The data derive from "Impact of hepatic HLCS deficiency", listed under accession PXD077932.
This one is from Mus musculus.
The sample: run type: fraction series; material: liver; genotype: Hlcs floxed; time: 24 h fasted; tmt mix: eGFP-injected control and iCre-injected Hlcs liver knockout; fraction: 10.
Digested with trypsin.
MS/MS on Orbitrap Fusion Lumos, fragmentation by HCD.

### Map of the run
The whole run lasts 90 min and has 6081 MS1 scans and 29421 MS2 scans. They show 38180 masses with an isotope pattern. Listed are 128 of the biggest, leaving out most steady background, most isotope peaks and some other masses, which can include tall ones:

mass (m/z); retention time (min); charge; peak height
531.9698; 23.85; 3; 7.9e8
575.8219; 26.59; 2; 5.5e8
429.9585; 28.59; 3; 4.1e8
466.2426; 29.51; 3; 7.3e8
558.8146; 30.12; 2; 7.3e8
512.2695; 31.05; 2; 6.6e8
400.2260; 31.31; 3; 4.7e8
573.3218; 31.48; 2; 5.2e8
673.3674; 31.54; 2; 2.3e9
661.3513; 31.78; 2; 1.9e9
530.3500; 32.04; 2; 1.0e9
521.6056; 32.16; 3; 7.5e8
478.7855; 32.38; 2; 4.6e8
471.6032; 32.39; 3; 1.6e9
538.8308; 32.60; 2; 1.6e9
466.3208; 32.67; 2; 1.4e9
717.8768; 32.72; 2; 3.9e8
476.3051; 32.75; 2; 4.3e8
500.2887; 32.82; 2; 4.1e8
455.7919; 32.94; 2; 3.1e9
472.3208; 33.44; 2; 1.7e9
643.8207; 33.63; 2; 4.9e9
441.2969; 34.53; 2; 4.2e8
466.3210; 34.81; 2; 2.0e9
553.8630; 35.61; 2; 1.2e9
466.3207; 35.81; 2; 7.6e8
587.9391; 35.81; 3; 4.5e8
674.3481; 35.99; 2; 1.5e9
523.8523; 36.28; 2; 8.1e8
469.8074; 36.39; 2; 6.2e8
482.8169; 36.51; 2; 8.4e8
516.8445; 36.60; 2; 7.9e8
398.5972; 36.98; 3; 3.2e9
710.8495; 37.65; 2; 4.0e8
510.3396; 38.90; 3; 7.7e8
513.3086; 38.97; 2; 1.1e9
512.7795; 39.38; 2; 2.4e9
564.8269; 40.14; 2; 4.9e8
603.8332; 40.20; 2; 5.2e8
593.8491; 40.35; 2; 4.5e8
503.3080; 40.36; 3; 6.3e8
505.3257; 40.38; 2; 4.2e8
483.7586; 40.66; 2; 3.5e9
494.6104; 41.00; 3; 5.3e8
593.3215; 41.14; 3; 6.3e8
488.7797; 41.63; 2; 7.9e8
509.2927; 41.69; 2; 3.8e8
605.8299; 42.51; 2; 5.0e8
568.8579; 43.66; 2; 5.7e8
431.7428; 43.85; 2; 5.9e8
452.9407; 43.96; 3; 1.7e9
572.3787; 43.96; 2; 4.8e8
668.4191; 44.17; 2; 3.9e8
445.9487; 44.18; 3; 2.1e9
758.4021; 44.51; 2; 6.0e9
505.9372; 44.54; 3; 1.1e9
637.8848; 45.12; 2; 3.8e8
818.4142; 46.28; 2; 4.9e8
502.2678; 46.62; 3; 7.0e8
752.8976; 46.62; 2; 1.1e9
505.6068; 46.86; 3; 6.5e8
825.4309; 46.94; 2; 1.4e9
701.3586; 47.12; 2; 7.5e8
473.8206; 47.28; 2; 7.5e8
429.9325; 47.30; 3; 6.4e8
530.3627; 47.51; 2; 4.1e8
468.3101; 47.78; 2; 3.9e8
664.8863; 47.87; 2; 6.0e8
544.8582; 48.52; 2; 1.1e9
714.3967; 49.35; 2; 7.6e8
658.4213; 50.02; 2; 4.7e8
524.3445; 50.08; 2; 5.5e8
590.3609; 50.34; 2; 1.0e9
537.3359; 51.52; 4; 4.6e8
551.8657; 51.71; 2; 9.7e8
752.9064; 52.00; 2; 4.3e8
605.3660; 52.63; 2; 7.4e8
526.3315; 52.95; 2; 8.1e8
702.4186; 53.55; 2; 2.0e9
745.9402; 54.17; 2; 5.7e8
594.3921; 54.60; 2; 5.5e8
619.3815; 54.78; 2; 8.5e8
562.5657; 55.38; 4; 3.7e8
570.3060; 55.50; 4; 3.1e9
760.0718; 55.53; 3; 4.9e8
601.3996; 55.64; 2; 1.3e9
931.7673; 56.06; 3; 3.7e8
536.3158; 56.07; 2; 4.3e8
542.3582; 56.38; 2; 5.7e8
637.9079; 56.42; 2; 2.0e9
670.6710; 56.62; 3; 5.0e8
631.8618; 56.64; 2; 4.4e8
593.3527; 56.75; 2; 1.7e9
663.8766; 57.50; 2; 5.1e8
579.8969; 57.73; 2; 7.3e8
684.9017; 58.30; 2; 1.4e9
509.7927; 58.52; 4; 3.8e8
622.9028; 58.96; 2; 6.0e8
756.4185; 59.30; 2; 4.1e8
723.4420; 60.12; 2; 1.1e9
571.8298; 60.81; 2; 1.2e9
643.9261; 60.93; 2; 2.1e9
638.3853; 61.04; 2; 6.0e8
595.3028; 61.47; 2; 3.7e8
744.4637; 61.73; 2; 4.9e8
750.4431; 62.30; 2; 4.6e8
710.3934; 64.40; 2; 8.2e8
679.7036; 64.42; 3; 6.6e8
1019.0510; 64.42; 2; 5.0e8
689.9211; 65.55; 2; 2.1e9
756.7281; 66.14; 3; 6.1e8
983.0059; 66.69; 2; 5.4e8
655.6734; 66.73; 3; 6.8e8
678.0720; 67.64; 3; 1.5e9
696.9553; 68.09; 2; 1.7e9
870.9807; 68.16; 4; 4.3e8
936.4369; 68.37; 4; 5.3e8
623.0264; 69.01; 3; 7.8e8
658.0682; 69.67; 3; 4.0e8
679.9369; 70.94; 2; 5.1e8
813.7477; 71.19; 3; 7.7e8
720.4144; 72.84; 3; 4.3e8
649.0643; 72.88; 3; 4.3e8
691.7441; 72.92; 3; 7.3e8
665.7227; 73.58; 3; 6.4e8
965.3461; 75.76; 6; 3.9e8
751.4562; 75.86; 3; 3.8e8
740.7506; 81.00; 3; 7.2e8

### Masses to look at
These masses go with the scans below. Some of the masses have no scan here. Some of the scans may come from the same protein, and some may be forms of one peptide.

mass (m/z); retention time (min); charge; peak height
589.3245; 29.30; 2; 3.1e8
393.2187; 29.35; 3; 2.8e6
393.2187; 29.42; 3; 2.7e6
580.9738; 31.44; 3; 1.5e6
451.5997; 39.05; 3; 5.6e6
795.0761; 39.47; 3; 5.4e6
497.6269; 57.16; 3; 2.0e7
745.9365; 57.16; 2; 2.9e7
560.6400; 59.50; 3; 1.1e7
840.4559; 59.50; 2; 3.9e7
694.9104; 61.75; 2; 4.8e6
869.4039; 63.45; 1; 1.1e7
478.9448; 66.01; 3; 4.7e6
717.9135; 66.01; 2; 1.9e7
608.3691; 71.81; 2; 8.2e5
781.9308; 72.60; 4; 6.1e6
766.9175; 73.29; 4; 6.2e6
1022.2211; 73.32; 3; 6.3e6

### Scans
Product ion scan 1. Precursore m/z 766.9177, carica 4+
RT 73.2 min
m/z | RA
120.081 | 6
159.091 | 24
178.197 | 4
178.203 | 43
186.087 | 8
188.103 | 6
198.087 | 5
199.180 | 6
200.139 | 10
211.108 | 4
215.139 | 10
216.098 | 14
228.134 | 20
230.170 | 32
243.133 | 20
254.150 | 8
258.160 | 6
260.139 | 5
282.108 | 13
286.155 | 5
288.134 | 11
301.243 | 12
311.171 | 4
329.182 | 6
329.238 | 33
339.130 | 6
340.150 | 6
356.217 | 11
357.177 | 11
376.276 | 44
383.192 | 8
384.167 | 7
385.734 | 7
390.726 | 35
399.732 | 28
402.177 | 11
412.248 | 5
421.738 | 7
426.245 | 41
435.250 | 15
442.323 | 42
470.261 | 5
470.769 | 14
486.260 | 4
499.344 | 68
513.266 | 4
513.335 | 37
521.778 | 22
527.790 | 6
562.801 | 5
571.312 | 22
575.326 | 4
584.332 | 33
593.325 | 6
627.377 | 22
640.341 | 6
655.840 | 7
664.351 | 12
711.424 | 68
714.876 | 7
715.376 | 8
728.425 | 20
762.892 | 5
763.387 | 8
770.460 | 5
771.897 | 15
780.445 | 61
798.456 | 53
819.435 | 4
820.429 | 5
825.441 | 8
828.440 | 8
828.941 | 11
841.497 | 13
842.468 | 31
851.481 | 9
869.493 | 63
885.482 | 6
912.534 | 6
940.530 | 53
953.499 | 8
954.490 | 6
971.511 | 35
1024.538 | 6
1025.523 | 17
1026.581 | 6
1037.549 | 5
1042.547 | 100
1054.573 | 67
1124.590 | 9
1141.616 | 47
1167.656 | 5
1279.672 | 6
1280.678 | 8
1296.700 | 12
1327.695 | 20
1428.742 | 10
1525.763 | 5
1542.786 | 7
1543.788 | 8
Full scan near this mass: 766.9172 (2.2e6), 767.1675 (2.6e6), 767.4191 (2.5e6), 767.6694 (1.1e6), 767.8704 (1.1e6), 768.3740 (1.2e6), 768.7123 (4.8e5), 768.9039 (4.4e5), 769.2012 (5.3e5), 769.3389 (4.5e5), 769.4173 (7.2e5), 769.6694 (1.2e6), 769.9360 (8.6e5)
Proposed peptide: [+229.1629]-VLGPDSAANLELINTWVAENTNHK[+229.1629]
Chance of being right: 99%
Fragment ions:
376.276 → y1
513.335 → y2
627.377 → y3
728.425 → y4
842.468 → y5
421.738 → y5^2+
971.511 → y6
486.260 → y6^2+
1042.547 → y7
521.778 → y7^2+
1141.616 → y8
571.312 → y8^2+
1327.695 → y9
664.351 → y9^2+
1428.742 → y10
714.876 → y10^2+
1542.786 → y11
771.897 → y11^2+
828.440 → y12^2+
329.238 → b1
442.323 → b2
499.344 → b3
711.424 → b5
798.456 → b6
869.493 → b7
940.530 → b8
1054.573 → b9
1167.656 → b10
1296.700 → b11
825.441 → y5-NH3
953.499 → y6-H2O
954.490 → y6-NH3
1024.538 → y7-H2O
1025.523 → y7-NH3
513.266 → y7-NH3^2+
1124.590 → y8-NH3
562.801 → y8-NH3^2+
655.840 → y9-NH3^2+
1525.763 → y11-NH3
762.892 → y11-H2O^2+
763.387 → y11-NH3^2+
819.435 → y12-H2O^2+
780.445 → b6-H2O
851.481 → b7-H2O
1037.549 → b9-NH3
1279.672 → b11-NH3
301.243 → a1
770.460 → a6
841.497 → a7
912.534 → a8
1026.581 → a9
186.087 → int. AN
188.103 → int. NT-CO
198.087 → int. NT-H2O
200.139 → int. NL-CO
215.139 → int. LE-CO
216.098 → int. NT
228.134 → int. NL
243.133 → int. LE
258.160 → int. WV-CO
260.139 → int. TW-CO
286.155 → int. WV
288.134 → int. TW
311.171 → int. INT-H2O
329.182 → int. INT
356.217 → int. LEL
357.177 → int. NLE
383.192 → int. LGPD
384.167 → int. NTW-H2O
402.177 → int. NTW
470.261 → int. NLEL
159.091 → imm(W)
230.170 → cleaved tag
715.376 → y10^2+ iso1
828.941 → y12^2+ iso1
1280.678 → b11-NH3 iso1
1543.788 → y11 iso1

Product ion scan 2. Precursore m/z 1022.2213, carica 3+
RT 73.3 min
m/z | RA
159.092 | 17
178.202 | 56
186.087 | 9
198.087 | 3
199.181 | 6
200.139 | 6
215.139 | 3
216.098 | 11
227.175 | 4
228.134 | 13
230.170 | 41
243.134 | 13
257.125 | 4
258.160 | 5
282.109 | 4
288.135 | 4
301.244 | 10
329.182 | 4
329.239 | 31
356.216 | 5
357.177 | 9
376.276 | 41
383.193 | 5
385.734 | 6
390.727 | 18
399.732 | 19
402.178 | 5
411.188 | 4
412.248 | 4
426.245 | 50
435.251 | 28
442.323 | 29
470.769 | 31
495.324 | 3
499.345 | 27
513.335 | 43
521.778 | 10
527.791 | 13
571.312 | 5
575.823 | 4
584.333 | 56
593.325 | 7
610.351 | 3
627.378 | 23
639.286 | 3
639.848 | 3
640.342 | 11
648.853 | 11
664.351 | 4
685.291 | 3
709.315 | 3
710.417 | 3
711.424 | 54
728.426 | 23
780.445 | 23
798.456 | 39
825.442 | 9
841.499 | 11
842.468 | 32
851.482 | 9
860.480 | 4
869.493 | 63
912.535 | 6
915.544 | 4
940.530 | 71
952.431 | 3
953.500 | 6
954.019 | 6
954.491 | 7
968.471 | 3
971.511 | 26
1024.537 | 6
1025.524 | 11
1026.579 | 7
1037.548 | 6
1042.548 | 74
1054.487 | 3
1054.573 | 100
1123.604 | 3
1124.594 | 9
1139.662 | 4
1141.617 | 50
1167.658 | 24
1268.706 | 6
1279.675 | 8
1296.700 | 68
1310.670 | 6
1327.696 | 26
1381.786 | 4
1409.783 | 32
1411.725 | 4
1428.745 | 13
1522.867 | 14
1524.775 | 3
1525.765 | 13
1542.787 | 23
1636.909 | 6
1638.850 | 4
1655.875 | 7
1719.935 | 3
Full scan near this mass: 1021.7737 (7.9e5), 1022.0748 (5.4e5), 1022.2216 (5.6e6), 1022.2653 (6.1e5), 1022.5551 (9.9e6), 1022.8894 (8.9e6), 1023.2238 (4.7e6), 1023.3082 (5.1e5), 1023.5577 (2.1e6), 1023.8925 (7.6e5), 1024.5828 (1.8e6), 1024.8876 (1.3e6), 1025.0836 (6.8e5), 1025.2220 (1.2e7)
The same neutral mass as scan 1, at another charge and at about the same time. The peaks in common include scan 1's y7, y7^2+, y8, y8^2+, y9, y9^2+, y10 and y11.
Proposed peptide: [+229.1629]-VLGPDSAANLELINTWVAENTNHK[+229.1629]
Chance of being right: 99%
Fragment ions:
376.276 → y1
513.335 → y2
627.378 → y3
728.426 → y4
842.468 → y5
971.511 → y6
1042.548 → y7
521.778 → y7^2+
1141.617 → y8
571.312 → y8^2+
1327.696 → y9
664.351 → y9^2+
1428.745 → y10
1542.787 → y11
1655.875 → y12
329.239 → b1
442.323 → b2
499.345 → b3
711.424 → b5
798.456 → b6
869.493 → b7
940.530 → b8
1054.573 → b9
1167.658 → b10
1296.700 → b11
1409.783 → b12
1522.867 → b13
1636.909 → b14
495.324 → y2-H2O
610.351 → y3-NH3
710.417 → y4-H2O
825.442 → y5-NH3
953.500 → y6-H2O
954.491 → y6-NH3
1024.537 → y7-H2O
1025.524 → y7-NH3
1123.604 → y8-H2O
1124.594 → y8-NH3
1310.670 → y9-NH3
1411.725 → y10-NH3
1524.775 → y11-H2O
1525.765 → y11-NH3
1638.850 → y12-NH3
780.445 → b6-H2O
851.482 → b7-H2O
1037.548 → b9-NH3
1279.675 → b11-NH3
1719.935 → b15-H2O
301.244 → a1
841.499 → a7
912.535 → a8
1026.579 → a9
1139.662 → a10
1268.706 → a11
1381.786 → a12
186.087 → int. AN
198.087 → int. NT-H2O
199.181 → int. LI-CO
200.139 → int. NL-CO
215.139 → int. LE-CO
216.098 → int. NT
227.175 → int. LI
228.134 → int. NL
243.134 → int. LE
257.125 → int. AAN
288.135 → int. TW
329.182 → int. INT
356.216 → int. LEL
357.177 → int. NLE
383.193 → int. LGPD
402.178 → int. NTW
159.092 → imm(W)
230.170 → cleaved tag

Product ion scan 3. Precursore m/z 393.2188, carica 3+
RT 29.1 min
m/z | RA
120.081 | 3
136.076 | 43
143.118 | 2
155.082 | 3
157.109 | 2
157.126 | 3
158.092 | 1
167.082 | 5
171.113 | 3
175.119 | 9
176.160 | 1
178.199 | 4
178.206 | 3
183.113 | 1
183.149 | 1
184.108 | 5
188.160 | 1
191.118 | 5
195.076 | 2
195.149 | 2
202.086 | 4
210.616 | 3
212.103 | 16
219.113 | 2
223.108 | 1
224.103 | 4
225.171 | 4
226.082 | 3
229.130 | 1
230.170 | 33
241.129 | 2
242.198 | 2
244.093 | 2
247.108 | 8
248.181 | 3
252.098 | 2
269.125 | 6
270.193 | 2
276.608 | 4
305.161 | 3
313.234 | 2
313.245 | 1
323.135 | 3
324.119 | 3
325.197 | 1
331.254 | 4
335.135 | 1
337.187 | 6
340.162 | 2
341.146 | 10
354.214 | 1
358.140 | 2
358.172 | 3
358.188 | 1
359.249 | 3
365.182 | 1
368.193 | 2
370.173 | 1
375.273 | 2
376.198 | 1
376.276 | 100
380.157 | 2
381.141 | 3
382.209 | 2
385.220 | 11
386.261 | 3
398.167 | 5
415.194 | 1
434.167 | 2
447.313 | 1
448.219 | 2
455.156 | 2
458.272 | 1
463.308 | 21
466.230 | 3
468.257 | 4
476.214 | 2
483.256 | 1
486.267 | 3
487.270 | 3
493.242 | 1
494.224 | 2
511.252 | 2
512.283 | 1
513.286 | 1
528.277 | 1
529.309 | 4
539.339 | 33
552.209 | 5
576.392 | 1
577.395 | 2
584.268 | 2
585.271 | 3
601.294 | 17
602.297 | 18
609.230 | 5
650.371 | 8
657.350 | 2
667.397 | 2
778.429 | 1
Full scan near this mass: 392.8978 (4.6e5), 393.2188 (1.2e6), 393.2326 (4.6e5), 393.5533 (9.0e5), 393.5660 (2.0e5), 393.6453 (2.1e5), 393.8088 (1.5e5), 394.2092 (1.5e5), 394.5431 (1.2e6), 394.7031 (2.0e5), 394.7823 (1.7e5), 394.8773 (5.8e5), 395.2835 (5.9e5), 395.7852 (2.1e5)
Proposed peptide: LGPNEQYK[+229.1629]
Chance of being right: 98%
Fragment ions:
376.276 → y1
539.339 → y2
667.397 → y3
171.113 → b2
382.209 → b4
511.252 → b5
359.249 → y1-NH3
650.371 → y3-NH3
778.429 → y4-H2O
365.182 → b4-NH3
493.242 → b5-H2O
494.224 → b5-NH3
143.118 → a2
354.214 → a4
483.256 → a5
269.125 → int. GPN
323.135 → int. PNE-H2O
341.146 → int. PNE
398.167 → int. GPNE
136.076 → imm(Y)
230.170 → cleaved tag

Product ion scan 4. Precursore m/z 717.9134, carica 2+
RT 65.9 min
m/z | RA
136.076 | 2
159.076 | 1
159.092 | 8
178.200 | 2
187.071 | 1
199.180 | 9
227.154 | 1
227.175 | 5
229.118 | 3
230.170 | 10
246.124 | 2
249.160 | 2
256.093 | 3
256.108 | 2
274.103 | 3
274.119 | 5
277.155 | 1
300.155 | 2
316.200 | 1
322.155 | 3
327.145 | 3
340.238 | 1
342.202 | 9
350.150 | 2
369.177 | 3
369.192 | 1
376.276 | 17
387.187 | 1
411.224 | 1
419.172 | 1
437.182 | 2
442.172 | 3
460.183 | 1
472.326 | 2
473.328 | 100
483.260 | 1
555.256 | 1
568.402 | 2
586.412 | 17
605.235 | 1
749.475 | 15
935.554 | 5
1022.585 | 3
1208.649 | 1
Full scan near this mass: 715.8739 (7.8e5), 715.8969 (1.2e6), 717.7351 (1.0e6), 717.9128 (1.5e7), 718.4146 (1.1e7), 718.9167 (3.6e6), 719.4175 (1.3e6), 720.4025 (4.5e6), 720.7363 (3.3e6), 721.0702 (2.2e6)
Proposed peptide: LLDASWYLPK[+229.1629]
Chance of being right: 99%
Fragment ions:
376.276 → y1
473.328 → y2
586.412 → y3
749.475 → y4
935.554 → y5
1022.585 → y6
1208.649 → y8
227.175 → b2
342.202 → b3
568.402 → y3-H2O
199.180 → a2
159.076 → int. AS
187.071 → int. DA
229.118 → int. LD
246.124 → int. SW-CO
249.160 → int. YL-CO
256.093 → int. DAS-H2O
256.108 → int. SW-H2O
274.103 → int. DAS
274.119 → int. SW
277.155 → int. YL
300.155 → int. LDA
322.155 → int. WY-CO
350.150 → int. WY
387.187 → int. LDAS
419.172 → int. SWY-H2O
437.182 → int. SWY
460.183 → int. DASW
136.076 → imm(Y)
159.092 → imm(W)
230.170 → cleaved tag

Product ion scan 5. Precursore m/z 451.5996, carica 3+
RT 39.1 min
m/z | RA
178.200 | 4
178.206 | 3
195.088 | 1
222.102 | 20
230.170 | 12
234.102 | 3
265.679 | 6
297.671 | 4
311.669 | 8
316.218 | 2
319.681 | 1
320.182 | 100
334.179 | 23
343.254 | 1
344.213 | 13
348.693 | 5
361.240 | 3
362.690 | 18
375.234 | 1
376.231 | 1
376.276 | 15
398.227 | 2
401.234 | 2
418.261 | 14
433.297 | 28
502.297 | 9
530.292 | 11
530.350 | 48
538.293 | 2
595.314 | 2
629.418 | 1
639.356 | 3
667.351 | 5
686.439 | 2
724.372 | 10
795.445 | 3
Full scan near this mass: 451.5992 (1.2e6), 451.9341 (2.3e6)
Proposed peptide: [+229.1629]-NWHGVPGK[+229.1629]
Chance of being right: 99%
Fragment ions:
376.276 → y1
433.297 → y2
530.350 → y3
265.679 → y3^2+
629.418 → y4
686.439 → y5
344.213 → b1
530.292 → b2
667.351 → b3
334.179 → b3^2+
724.372 → b4
362.690 → b4^2+
316.218 → a1
502.297 → a2
639.356 → a3
195.088 → int. HG
230.170 → cleaved tag

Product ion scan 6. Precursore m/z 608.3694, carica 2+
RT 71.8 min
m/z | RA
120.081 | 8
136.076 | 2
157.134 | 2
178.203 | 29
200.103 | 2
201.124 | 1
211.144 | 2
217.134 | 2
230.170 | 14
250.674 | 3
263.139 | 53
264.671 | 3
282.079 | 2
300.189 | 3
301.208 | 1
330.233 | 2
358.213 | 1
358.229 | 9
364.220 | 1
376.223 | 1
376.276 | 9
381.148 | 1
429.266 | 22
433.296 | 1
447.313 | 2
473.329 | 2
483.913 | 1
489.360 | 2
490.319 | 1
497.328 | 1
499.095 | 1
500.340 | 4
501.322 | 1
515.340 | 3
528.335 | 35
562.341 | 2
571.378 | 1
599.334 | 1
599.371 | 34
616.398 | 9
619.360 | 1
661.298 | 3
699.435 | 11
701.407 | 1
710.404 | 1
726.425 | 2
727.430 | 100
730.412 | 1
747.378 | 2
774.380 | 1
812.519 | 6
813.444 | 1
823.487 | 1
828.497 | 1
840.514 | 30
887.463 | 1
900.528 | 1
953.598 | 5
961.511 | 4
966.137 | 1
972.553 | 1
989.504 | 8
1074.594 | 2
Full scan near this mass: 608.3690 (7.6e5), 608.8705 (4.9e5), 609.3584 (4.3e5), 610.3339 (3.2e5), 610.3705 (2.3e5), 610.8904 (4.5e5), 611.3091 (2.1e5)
Proposed peptide: [+229.1629]-QAVAQILPF
Chance of being right: 99%
Fragment ions:
263.139 → y2
376.223 → y3
358.229 → b1
429.266 → b2
528.335 → b3
599.371 → b4
727.430 → b5
840.514 → b6
953.598 → b7
358.213 → y3-H2O
710.404 → b5-NH3
823.487 → b6-NH3
330.233 → a1
500.340 → a3
571.378 → a4
699.435 → a5
812.519 → a6
200.103 → int. AQ
211.144 → int. LP
120.081 → imm(F)
230.170 → cleaved tag

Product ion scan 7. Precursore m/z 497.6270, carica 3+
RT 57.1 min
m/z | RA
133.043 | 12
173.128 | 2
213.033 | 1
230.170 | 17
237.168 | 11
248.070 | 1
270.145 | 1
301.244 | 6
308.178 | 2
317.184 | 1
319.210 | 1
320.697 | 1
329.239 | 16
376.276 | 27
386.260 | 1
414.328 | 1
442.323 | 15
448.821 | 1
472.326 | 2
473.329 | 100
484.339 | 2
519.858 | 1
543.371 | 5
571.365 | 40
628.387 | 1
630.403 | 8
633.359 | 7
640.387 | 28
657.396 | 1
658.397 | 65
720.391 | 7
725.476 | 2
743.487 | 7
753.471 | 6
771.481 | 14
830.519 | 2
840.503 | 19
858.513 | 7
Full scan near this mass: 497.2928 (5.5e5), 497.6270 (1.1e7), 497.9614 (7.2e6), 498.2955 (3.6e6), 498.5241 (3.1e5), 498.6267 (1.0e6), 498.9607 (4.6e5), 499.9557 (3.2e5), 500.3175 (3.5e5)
Proposed peptide: [+229.1629]-VLESLSC[+57.0215]PK[+229.1629]
Chance of being right: 99%
Fragment ions:
376.276 → y1
473.329 → y2
237.168 → y2^2+
633.359 → y3
317.184 → y3^2+
720.391 → y4
329.239 → b1
442.323 → b2
571.365 → b3
658.397 → b4
771.481 → b5
858.513 → b6
640.387 → b4-H2O
753.471 → b5-H2O
840.503 → b6-H2O
301.244 → a1
414.328 → a2
543.371 → a3
630.403 → a4
743.487 → a5
830.519 → a6
248.070 → int. SC[+57.0215]
133.043 → imm(C(cam))
230.170 → cleaved tag

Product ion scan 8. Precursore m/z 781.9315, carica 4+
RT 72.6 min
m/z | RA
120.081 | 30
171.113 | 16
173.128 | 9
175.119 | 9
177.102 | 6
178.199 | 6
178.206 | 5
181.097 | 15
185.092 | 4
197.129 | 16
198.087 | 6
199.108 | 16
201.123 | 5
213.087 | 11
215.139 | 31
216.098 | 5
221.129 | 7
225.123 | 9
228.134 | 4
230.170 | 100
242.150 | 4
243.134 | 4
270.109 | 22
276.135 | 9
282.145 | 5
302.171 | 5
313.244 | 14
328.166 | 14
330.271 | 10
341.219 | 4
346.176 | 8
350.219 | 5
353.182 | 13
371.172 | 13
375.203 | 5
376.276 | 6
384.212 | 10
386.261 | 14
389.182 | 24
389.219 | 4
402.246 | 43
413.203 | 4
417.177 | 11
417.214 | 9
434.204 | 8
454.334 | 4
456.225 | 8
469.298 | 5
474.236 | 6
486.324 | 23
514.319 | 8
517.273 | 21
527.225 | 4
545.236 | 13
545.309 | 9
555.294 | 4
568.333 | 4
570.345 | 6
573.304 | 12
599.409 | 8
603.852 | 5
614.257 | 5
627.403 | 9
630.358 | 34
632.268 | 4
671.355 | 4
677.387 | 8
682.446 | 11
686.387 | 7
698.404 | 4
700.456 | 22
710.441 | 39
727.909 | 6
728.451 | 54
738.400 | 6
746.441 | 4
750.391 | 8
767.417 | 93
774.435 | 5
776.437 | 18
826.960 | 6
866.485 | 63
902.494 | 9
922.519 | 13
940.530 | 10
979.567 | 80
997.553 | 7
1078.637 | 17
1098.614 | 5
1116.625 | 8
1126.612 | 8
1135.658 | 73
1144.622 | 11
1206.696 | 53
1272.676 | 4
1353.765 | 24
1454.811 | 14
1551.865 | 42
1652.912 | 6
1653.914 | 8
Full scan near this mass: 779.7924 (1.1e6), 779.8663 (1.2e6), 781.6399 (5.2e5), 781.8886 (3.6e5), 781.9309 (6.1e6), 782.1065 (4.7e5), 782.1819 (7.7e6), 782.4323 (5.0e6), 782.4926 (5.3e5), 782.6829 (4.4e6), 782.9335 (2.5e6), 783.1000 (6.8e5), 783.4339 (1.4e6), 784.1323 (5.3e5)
Proposed peptide: ELQK[+229.1629]PDGFQSLTPTFAGVLVHIDNLR
Chance of being right: 99%
Fragment ions:
175.119 → y1
402.246 → y3
517.273 → y4
630.358 → y5
767.417 → y6
384.212 → y6^2+
866.485 → y7
979.567 → y8
1078.637 → y9
1135.658 → y10
568.333 → y10^2+
1206.696 → y11
603.852 → y11^2+
1353.765 → y12
677.387 → y12^2+
1454.811 → y13
727.909 → y13^2+
1551.865 → y14
776.437 → y14^2+
1652.912 → y15
826.960 → y15^2+
243.134 → b2
728.451 → b4
940.530 → b6
997.553 → b7
1144.622 → b8
1272.676 → b9
750.391 → y6-NH3
375.203 → y6-H2O^2+
225.123 → b2-H2O
353.182 → b3-H2O
710.441 → b4-H2O
922.519 → b6-H2O
1126.612 → b8-H2O
671.355 → b10-H2O^2+
215.139 → a2
700.456 → a4
1116.625 → a8
171.113 → int. TP-CO
173.128 → int. SL-CO
181.097 → int. TP-H2O
185.092 → int. PD-CO
198.087 → int. QS-H2O
199.108 → int. TP
201.123 → int. SL
213.087 → int. PD
216.098 → int. QS
228.134 → int. NL
242.150 → int. LQ
270.109 → int. PDG
276.135 → int. FQ
302.171 → int. SLT
328.166 → int. PTF-H2O
341.219 → int. AGVL
346.176 → int. PTF
350.219 → int. LVH
417.177 → int. PDGF
417.214 → int. PTFA
474.236 → int. PTFAG
486.324 → int. QK[+229.1629]
545.236 → int. PDGFQ
570.345 → int. K[+229.1629]PD
573.304 → int. PTFAGV
599.409 → int. LQK[+229.1629]
632.268 → int. PDGFQS
698.404 → int. QK[+229.1629]PD
120.081 → imm(F)
230.170 → cleaved tag
1653.914 → y15 iso1

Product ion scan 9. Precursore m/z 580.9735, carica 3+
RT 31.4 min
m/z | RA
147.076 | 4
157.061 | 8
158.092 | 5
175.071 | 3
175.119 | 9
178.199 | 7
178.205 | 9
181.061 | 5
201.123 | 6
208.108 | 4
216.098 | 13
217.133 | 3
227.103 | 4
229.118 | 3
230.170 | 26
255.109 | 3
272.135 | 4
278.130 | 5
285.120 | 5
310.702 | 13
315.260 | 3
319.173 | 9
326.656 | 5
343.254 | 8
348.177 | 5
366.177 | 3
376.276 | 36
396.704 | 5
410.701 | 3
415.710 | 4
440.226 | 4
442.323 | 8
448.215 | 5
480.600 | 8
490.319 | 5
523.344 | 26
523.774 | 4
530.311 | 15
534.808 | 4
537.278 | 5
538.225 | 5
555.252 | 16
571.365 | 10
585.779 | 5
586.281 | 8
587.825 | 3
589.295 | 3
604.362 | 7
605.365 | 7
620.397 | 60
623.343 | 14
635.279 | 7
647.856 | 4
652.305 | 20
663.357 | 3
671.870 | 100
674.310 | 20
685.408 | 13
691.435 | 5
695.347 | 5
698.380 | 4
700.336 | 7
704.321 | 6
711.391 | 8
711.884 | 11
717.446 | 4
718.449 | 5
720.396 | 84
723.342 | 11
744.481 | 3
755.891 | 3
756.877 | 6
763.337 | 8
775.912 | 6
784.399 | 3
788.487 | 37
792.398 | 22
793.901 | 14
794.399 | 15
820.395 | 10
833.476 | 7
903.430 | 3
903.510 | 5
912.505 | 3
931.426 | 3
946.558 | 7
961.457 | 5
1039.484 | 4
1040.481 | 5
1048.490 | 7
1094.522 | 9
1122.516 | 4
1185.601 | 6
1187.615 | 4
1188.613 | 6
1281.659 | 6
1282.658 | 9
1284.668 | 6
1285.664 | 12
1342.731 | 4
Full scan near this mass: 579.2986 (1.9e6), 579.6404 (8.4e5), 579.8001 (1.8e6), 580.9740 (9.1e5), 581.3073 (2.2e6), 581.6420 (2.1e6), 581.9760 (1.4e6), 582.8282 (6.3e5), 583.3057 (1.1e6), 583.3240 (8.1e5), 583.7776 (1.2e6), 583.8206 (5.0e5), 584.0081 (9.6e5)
Proposed peptide: [+229.1629]-LVENPERPEESGR
Chance of being right: 90%
Fragment ions:
175.119 → y1
319.173 → y3
448.215 → y4
674.310 → y6
415.710 → y7^2+
585.779 → y10^2+
343.254 → b1
442.323 → b2
571.365 → b3
685.408 → b4
158.092 → y1-NH3
216.098 → y4-NH3^2+
1039.484 → y9-NH3
315.260 → a1
230.170 → cleaved tag

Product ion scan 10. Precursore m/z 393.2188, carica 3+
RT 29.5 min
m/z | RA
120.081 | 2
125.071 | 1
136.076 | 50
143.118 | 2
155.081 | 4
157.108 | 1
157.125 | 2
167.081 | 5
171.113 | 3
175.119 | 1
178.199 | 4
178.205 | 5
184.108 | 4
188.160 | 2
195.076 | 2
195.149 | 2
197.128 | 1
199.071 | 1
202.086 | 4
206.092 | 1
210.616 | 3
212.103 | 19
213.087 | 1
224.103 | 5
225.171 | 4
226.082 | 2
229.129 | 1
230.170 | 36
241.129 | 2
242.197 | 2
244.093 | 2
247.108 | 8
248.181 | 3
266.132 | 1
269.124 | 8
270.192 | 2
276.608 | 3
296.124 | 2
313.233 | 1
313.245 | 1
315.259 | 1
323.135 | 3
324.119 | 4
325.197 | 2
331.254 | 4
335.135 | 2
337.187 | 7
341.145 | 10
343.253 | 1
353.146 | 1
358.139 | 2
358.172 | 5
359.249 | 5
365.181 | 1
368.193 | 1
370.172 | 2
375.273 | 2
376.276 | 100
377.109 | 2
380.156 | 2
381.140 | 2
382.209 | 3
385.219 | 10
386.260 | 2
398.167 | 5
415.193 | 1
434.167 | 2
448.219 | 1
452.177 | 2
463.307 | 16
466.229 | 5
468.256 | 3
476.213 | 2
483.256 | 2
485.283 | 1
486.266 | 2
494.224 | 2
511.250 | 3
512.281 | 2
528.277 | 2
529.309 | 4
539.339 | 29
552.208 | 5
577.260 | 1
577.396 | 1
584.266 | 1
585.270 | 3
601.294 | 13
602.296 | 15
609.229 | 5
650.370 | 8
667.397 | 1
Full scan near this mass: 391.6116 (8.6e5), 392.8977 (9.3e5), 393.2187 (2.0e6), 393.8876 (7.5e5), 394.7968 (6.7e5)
The same precursor as scan 3 and at about the same time. Shared peaks include that scan's b2, b4, b5, y1, y2 and y3.
Proposed peptide: LGPNEQYK[+229.1629]
Chance of being right: 98%
Fragment ions:
376.276 → y1
539.339 → y2
667.397 → y3
171.113 → b2
382.209 → b4
511.250 → b5
359.249 → y1-NH3
650.370 → y3-NH3
365.181 → b4-NH3
494.224 → b5-NH3
143.118 → a2
483.256 → a5
155.081 → int. GP
184.108 → int. PN-CO
212.103 → int. PN
226.082 → int. NE-H2O
244.093 → int. NE
269.124 → int. GPN
323.135 → int. PNE-H2O
341.145 → int. PNE
398.167 → int. GPNE
136.076 → imm(Y)
230.170 → cleaved tag

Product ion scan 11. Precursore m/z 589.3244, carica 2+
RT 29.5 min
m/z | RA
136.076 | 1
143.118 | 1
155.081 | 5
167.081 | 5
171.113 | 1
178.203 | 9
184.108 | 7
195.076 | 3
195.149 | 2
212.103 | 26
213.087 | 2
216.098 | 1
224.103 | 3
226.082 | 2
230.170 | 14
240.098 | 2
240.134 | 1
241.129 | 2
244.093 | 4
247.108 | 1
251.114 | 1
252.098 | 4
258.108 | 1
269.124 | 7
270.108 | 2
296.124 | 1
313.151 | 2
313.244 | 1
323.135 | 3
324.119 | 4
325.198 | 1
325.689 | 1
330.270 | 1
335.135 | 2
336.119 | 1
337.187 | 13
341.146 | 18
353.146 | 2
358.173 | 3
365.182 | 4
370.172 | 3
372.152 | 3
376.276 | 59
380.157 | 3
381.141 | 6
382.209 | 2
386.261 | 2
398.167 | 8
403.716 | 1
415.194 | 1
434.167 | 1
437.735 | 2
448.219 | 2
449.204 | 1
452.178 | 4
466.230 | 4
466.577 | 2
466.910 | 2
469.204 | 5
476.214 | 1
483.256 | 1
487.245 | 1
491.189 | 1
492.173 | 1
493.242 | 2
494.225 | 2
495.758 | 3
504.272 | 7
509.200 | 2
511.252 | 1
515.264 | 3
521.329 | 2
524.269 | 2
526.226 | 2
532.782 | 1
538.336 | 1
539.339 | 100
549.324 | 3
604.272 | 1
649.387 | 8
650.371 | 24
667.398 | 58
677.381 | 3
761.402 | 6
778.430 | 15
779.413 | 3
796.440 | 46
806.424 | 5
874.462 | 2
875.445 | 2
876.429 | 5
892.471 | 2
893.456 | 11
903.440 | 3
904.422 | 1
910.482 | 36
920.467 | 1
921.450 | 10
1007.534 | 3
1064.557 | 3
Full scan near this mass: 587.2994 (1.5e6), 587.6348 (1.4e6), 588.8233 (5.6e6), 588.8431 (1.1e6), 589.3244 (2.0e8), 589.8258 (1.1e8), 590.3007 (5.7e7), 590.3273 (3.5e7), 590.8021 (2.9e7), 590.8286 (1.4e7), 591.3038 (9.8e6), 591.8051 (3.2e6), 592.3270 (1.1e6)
Same neutral mass as scan 3, at another charge and at about the same time. Shared peaks include scan 3's b2, b4, b5, y1, y2 and y3.
Proposed peptide: LGPNEQYK[+229.1629]
Chance of being right: 99%
Fragment ions:
376.276 → y1
539.339 → y2
667.398 → y3
796.440 → y4
910.482 → y5
1007.534 → y6
504.272 → y6^2+
1064.557 → y7
532.782 → y7^2+
171.113 → b2
382.209 → b4
511.252 → b5
521.329 → y2-H2O
649.387 → y3-H2O
650.371 → y3-NH3
778.430 → y4-H2O
779.413 → y4-NH3
892.471 → y5-H2O
893.456 → y5-NH3
495.758 → y6-NH3^2+
524.269 → y7-NH3^2+
365.182 → b4-NH3
493.242 → b5-H2O
494.225 → b5-NH3
143.118 → a2
483.256 → a5
155.081 → int. GP
184.108 → int. PN-CO
212.103 → int. PN
216.098 → int. NE-CO
226.082 → int. NE-H2O
240.098 → int. EQ-H2O
244.093 → int. NE
258.108 → int. EQ
269.124 → int. GPN
323.135 → int. PNE-H2O
341.146 → int. PNE
372.152 → int. NEQ
398.167 → int. GPNE
469.204 → int. PNEQ
136.076 → imm(Y)
230.170 → cleaved tag

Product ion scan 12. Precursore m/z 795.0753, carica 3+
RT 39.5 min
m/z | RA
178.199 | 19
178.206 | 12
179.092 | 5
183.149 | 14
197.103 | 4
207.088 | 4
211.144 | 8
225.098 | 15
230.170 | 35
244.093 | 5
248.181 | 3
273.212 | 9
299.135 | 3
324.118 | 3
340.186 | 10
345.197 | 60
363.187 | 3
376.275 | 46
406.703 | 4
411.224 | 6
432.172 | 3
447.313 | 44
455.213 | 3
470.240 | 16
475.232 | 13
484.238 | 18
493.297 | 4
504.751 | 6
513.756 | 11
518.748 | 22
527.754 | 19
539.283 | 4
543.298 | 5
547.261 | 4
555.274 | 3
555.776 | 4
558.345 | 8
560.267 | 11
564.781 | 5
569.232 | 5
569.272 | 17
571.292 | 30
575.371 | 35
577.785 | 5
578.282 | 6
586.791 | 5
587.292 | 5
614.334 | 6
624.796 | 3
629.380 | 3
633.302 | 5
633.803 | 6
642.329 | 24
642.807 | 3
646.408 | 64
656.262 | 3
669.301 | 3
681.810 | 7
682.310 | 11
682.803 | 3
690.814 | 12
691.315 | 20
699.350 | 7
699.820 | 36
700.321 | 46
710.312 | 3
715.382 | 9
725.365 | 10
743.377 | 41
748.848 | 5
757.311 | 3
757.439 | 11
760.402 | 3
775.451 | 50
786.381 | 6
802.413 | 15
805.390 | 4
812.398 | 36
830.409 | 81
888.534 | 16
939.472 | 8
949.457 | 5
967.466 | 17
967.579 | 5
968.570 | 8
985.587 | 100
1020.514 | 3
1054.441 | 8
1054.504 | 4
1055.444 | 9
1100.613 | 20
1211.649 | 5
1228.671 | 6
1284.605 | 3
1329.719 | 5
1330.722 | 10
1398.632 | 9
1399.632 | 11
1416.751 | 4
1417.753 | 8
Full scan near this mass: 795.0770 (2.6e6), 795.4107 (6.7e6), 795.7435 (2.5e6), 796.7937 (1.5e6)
Proposed peptide: [+229.1629]-DPEATSHSTQDPLEAQAK[+229.1629]
Chance of being right: 99%
Fragment ions:
376.275 → y1
447.313 → y2
575.371 → y3
646.408 → y4
775.451 → y5
888.534 → y6
985.587 → y7
493.297 → y7^2+
1100.613 → y8
1228.671 → y9
1329.719 → y10
1416.751 → y11
345.197 → b1
571.292 → b3
642.329 → b4
743.377 → b5
830.409 → b6
967.466 → b7
484.238 → b7^2+
1054.504 → b8
527.754 → b8^2+
578.282 → b9^2+
1398.632 → b11
699.820 → b11^2+
558.345 → y3-NH3
629.380 → y4-NH3
757.439 → y5-H2O
967.579 → y7-H2O
968.570 → y7-NH3
1211.649 → y9-NH3
725.365 → b5-H2O
812.398 → b6-H2O
949.457 → b7-H2O
475.232 → b7-H2O^2+
518.748 → b8-H2O^2+
569.272 → b9-H2O^2+
633.302 → b10-H2O^2+
690.814 → b11-H2O^2+
543.298 → a3
614.334 → a4
715.382 → a5
802.413 → a6
939.472 → a7
183.149 → int. PL-CO
197.103 → int. SH-CO
207.088 → int. SH-H2O
211.144 → int. PL
225.098 → int. SH
244.093 → int. QD
340.186 → int. PLE
411.224 → int. PLEA
432.172 → int. STQD
455.213 → int. DPLE
539.283 → int. PLEAQ
230.170 → cleaved tag
633.803 → b10-H2O^2+ iso1
691.315 → b11-H2O^2+ iso1
700.321 → b11^2+ iso1
1399.632 → b11 iso1

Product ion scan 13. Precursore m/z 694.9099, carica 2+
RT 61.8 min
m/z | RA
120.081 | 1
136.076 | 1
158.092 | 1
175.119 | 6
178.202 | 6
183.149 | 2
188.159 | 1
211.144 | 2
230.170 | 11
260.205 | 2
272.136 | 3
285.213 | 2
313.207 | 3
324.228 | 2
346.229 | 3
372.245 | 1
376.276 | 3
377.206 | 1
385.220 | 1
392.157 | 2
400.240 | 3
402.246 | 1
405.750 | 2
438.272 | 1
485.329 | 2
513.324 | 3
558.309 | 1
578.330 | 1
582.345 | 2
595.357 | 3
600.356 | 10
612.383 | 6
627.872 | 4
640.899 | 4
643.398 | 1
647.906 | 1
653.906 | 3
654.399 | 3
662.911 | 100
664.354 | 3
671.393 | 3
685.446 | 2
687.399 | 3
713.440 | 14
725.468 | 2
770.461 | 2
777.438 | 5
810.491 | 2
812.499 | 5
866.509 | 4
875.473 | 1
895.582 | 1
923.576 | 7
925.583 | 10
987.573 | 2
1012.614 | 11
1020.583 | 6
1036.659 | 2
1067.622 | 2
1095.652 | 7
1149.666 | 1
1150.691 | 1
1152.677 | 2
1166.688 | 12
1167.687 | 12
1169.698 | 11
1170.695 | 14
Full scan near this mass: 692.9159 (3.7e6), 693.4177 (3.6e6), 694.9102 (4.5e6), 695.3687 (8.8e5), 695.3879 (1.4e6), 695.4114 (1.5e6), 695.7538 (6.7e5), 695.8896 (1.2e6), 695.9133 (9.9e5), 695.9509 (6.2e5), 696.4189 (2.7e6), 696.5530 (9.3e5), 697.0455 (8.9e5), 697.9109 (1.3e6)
Proposed peptide: [+229.1629]-M[+15.9949]SLSLPLINR
Chance of being right: 99%
Fragment ions:
175.119 → y1
402.246 → y3
612.383 → y5
725.468 → y6
812.499 → y7
925.583 → y8
1012.614 → y9
377.206 → b1
664.354 → b4
777.438 → b5
987.573 → b7
158.092 → y1-NH3
272.136 → y2-NH3
385.220 → y3-NH3
595.357 → y5-NH3
400.240 → b2-CH4SO
513.324 → b3-CH4SO
600.356 → b4-CH4SO
713.440 → b5-CH4SO
810.491 → b6-CH4SO
923.576 → b7-CH4SO
1036.659 → b8-CH4SO
662.911 → parent-CH4SO^2+
230.170 → cleaved tag

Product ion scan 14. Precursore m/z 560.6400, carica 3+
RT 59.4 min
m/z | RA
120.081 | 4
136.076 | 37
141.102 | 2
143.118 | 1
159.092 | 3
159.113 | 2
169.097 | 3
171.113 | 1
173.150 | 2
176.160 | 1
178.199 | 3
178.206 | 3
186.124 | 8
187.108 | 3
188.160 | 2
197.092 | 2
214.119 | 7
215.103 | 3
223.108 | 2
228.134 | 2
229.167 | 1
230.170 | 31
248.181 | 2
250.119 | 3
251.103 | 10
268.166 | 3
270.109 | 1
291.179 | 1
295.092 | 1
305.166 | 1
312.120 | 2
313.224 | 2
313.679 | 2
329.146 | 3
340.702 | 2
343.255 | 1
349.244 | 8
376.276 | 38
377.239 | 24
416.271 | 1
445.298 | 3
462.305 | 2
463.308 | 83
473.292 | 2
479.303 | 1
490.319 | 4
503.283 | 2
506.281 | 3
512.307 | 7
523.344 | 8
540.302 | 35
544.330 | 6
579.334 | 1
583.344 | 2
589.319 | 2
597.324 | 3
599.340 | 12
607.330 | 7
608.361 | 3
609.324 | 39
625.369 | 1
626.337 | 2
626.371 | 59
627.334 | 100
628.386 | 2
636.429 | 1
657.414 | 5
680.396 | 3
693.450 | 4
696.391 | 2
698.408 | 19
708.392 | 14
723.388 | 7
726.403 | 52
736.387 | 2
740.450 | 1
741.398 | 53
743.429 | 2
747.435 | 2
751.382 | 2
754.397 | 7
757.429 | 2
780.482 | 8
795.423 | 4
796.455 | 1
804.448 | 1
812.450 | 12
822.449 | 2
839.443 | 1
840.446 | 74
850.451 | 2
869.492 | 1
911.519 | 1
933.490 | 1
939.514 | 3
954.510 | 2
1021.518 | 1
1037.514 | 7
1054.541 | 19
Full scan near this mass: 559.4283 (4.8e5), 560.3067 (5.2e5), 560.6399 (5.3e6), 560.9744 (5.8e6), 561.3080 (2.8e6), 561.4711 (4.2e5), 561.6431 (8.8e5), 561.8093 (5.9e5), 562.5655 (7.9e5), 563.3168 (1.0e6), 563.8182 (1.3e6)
Proposed peptide: [+229.1629]-FYSVNVDYSK[+229.1629]
Chance of being right: 99%
Fragment ions:
376.276 → y1
463.308 → y2
626.371 → y3
741.398 → y4
954.510 → y6
377.239 → b1
540.302 → b2
627.334 → b3
726.403 → b4
840.446 → b5
939.514 → b6
1054.541 → b7
445.298 → y2-H2O
608.361 → y3-H2O
723.388 → y4-H2O
609.324 → b3-H2O
708.392 → b4-H2O
1037.514 → b7-NH3
349.244 → a1
512.307 → a2
599.340 → a3
698.408 → a4
812.450 → a5
911.519 → a6
159.113 → int. SV-CO
169.097 → int. SV-H2O
186.124 → int. VN-CO
187.108 → int. SV
214.119 → int. VN
215.103 → int. VD
223.108 → int. YS-CO
251.103 → int. YS
329.146 → int. NVD
120.081 → imm(F)
136.076 → imm(Y)
230.170 → cleaved tag

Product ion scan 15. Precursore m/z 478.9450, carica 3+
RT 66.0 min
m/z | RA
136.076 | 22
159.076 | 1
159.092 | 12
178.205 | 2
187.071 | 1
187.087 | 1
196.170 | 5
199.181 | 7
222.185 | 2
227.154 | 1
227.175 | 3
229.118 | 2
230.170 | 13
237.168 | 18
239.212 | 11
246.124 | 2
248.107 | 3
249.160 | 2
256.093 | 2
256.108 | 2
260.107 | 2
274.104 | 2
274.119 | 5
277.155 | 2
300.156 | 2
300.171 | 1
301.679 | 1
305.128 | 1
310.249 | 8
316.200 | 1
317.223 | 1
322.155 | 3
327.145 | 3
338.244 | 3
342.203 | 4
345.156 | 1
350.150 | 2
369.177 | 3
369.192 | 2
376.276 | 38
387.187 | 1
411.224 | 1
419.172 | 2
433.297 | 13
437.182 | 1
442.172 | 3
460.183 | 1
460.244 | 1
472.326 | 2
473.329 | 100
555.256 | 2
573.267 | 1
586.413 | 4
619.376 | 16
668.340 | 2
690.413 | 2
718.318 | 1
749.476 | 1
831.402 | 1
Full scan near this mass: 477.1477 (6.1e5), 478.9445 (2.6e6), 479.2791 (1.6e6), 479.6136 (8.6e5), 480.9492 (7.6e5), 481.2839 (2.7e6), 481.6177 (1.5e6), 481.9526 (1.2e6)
The same neutral mass as scan 4, at another charge and at about the same time. The peaks in common include that scan's b2, b3, y1, y2, y3 and y4.
Proposed peptide: LLDASWYLPK[+229.1629]
Chance of being right: 99%
Fragment ions:
376.276 → y1
473.329 → y2
237.168 → y2^2+
586.413 → y3
749.476 → y4
227.175 → b2
342.203 → b3
668.340 → b6-H2O
831.402 → b7-H2O
199.181 → a2
159.076 → int. AS
187.071 → int. DA
229.118 → int. LD
246.124 → int. SW-CO
249.160 → int. YL-CO
256.093 → int. DAS-H2O
256.108 → int. SW-H2O
274.104 → int. DAS
274.119 → int. SW
277.155 → int. YL
300.156 → int. LDA
322.155 → int. WY-CO
327.145 → int. ASW-H2O
345.156 → int. ASW
350.150 → int. WY
387.187 → int. LDAS
419.172 → int. SWY-H2O
437.182 → int. SWY
460.183 → int. DASW
136.076 → imm(Y)
159.092 → imm(W)
230.170 → cleaved tag

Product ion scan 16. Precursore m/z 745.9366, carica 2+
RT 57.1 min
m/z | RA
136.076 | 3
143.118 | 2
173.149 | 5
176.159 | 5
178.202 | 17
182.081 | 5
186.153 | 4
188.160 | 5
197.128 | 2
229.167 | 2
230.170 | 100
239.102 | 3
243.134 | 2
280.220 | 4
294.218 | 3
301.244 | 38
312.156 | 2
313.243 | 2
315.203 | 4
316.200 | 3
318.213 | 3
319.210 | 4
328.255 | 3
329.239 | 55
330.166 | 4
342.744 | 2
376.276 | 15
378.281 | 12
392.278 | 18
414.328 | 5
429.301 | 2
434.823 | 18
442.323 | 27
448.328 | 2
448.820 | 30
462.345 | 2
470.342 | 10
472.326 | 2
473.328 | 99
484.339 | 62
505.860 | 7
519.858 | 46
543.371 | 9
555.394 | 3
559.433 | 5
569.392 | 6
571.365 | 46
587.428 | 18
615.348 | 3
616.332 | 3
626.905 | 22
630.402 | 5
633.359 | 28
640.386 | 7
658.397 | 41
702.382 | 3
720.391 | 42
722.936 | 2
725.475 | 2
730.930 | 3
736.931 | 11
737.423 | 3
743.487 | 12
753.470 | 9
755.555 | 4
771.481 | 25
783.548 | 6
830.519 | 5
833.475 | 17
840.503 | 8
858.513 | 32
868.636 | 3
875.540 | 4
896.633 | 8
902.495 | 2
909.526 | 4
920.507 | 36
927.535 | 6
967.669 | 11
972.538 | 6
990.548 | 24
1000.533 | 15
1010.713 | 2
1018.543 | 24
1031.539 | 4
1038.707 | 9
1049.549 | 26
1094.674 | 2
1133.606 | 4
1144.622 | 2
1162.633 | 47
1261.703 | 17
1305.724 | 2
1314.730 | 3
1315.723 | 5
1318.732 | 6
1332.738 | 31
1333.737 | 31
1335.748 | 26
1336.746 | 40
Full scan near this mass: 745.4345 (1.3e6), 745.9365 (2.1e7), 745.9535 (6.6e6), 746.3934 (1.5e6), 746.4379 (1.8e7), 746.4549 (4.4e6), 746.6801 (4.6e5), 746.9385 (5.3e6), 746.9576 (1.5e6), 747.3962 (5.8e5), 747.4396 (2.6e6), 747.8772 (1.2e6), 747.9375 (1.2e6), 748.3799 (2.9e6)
The same neutral mass as scan 7, in a different charge state and at about the same time. The peaks in common include that scan's b3, b4, b5, b6, y1, y2, y3 and y4.
Proposed peptide: [+229.1629]-VLESLSC[+57.0215]PK[+229.1629]
Chance of being right: 99%
Fragment ions:
376.276 → y1
473.328 → y2
633.359 → y3
720.391 → y4
833.475 → y5
920.507 → y6
1049.549 → y7
1162.633 → y8
329.239 → b1
442.323 → b2
571.365 → b3
658.397 → b4
771.481 → b5
858.513 → b6
1018.543 → b7
615.348 → y3-H2O
616.332 → y3-NH3
702.382 → y4-H2O
902.495 → y6-H2O
1031.539 → y7-H2O
1144.622 → y8-H2O
640.386 → b4-H2O
753.470 → b5-H2O
840.503 → b6-H2O
1000.533 → b7-H2O
301.244 → a1
414.328 → a2
543.371 → a3
630.402 → a4
743.487 → a5
830.519 → a6
990.548 → a7
736.931 → parent-H2O^2+
737.423 → parent-NH3^2+
243.134 → int. LE
312.156 → int. LES-H2O
330.166 → int. LES
230.170 → cleaved tag

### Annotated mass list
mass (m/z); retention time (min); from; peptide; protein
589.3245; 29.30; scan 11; LGPNEQYK[+229.1629]; Ndufa4
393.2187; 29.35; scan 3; LGPNEQYK[+229.1629]; Ndufa4
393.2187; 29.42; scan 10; LGPNEQYK[+229.1629]; Ndufa4
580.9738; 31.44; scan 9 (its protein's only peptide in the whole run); [+229.1629]-LVENPERPEESGR; Zfand3 (rests on one peptide)
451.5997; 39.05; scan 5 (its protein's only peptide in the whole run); [+229.1629]-NWHGVPGK[+229.1629]; Vtn (or a close relative) (rests on one peptide)
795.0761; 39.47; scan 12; [+229.1629]-DPEATSHSTQDPLEAQAK[+229.1629]; Serping1
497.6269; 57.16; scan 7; [+229.1629]-VLESLSC[+57.0215]PK[+229.1629]; H6pd
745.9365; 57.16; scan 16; [+229.1629]-VLESLSC[+57.0215]PK[+229.1629]; H6pd
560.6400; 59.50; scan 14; [+229.1629]-FYSVNVDYSK[+229.1629]; Ndufa4
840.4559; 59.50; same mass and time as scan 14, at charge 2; [+229.1629]-FYSVNVDYSK[+229.1629]; Ndufa4
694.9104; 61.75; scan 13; [+229.1629]-M[+15.9949]SLSLPLINR; H6pd
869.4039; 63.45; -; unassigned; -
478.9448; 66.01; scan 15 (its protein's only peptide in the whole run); LLDASWYLPK[+229.1629]; Mpst (rests on one peptide)
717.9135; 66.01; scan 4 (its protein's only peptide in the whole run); LLDASWYLPK[+229.1629]; Mpst (rests on one peptide)
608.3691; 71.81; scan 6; [+229.1629]-QAVAQILPF; H6pd
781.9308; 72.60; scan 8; ELQK[+229.1629]PDGFQSLTPTFAGVLVHIDNLR; H6pd
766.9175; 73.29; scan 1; [+229.1629]-VLGPDSAANLELINTWVAENTNHK[+229.1629]; Serping1
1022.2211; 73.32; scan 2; [+229.1629]-VLGPDSAANLELINTWVAENTNHK[+229.1629]; Serping1

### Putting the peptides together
- Scans 1, 2 and 12: 2 peptides of Plasma protease C1 inhibitor (Serping1, P97290). These scans cover residues 23-40 and 255-278 of its 504 residues.
- Scans 3, 10, 11 and 14: 2 peptides of Cytochrome c oxidase subunit NDUFA4 (Ndufa4, Q62425). These scans cover residues 57-74 of its 82 residues.
- Scans 6, 7, 8, 13 and 16: 4 peptides of GDH/6PGL endoplasmic bifunctional protein (H6pd, Q8CFX1). These scans cover residues 77-85, 206-214, 320-345 and 727-736 of its 789 residues.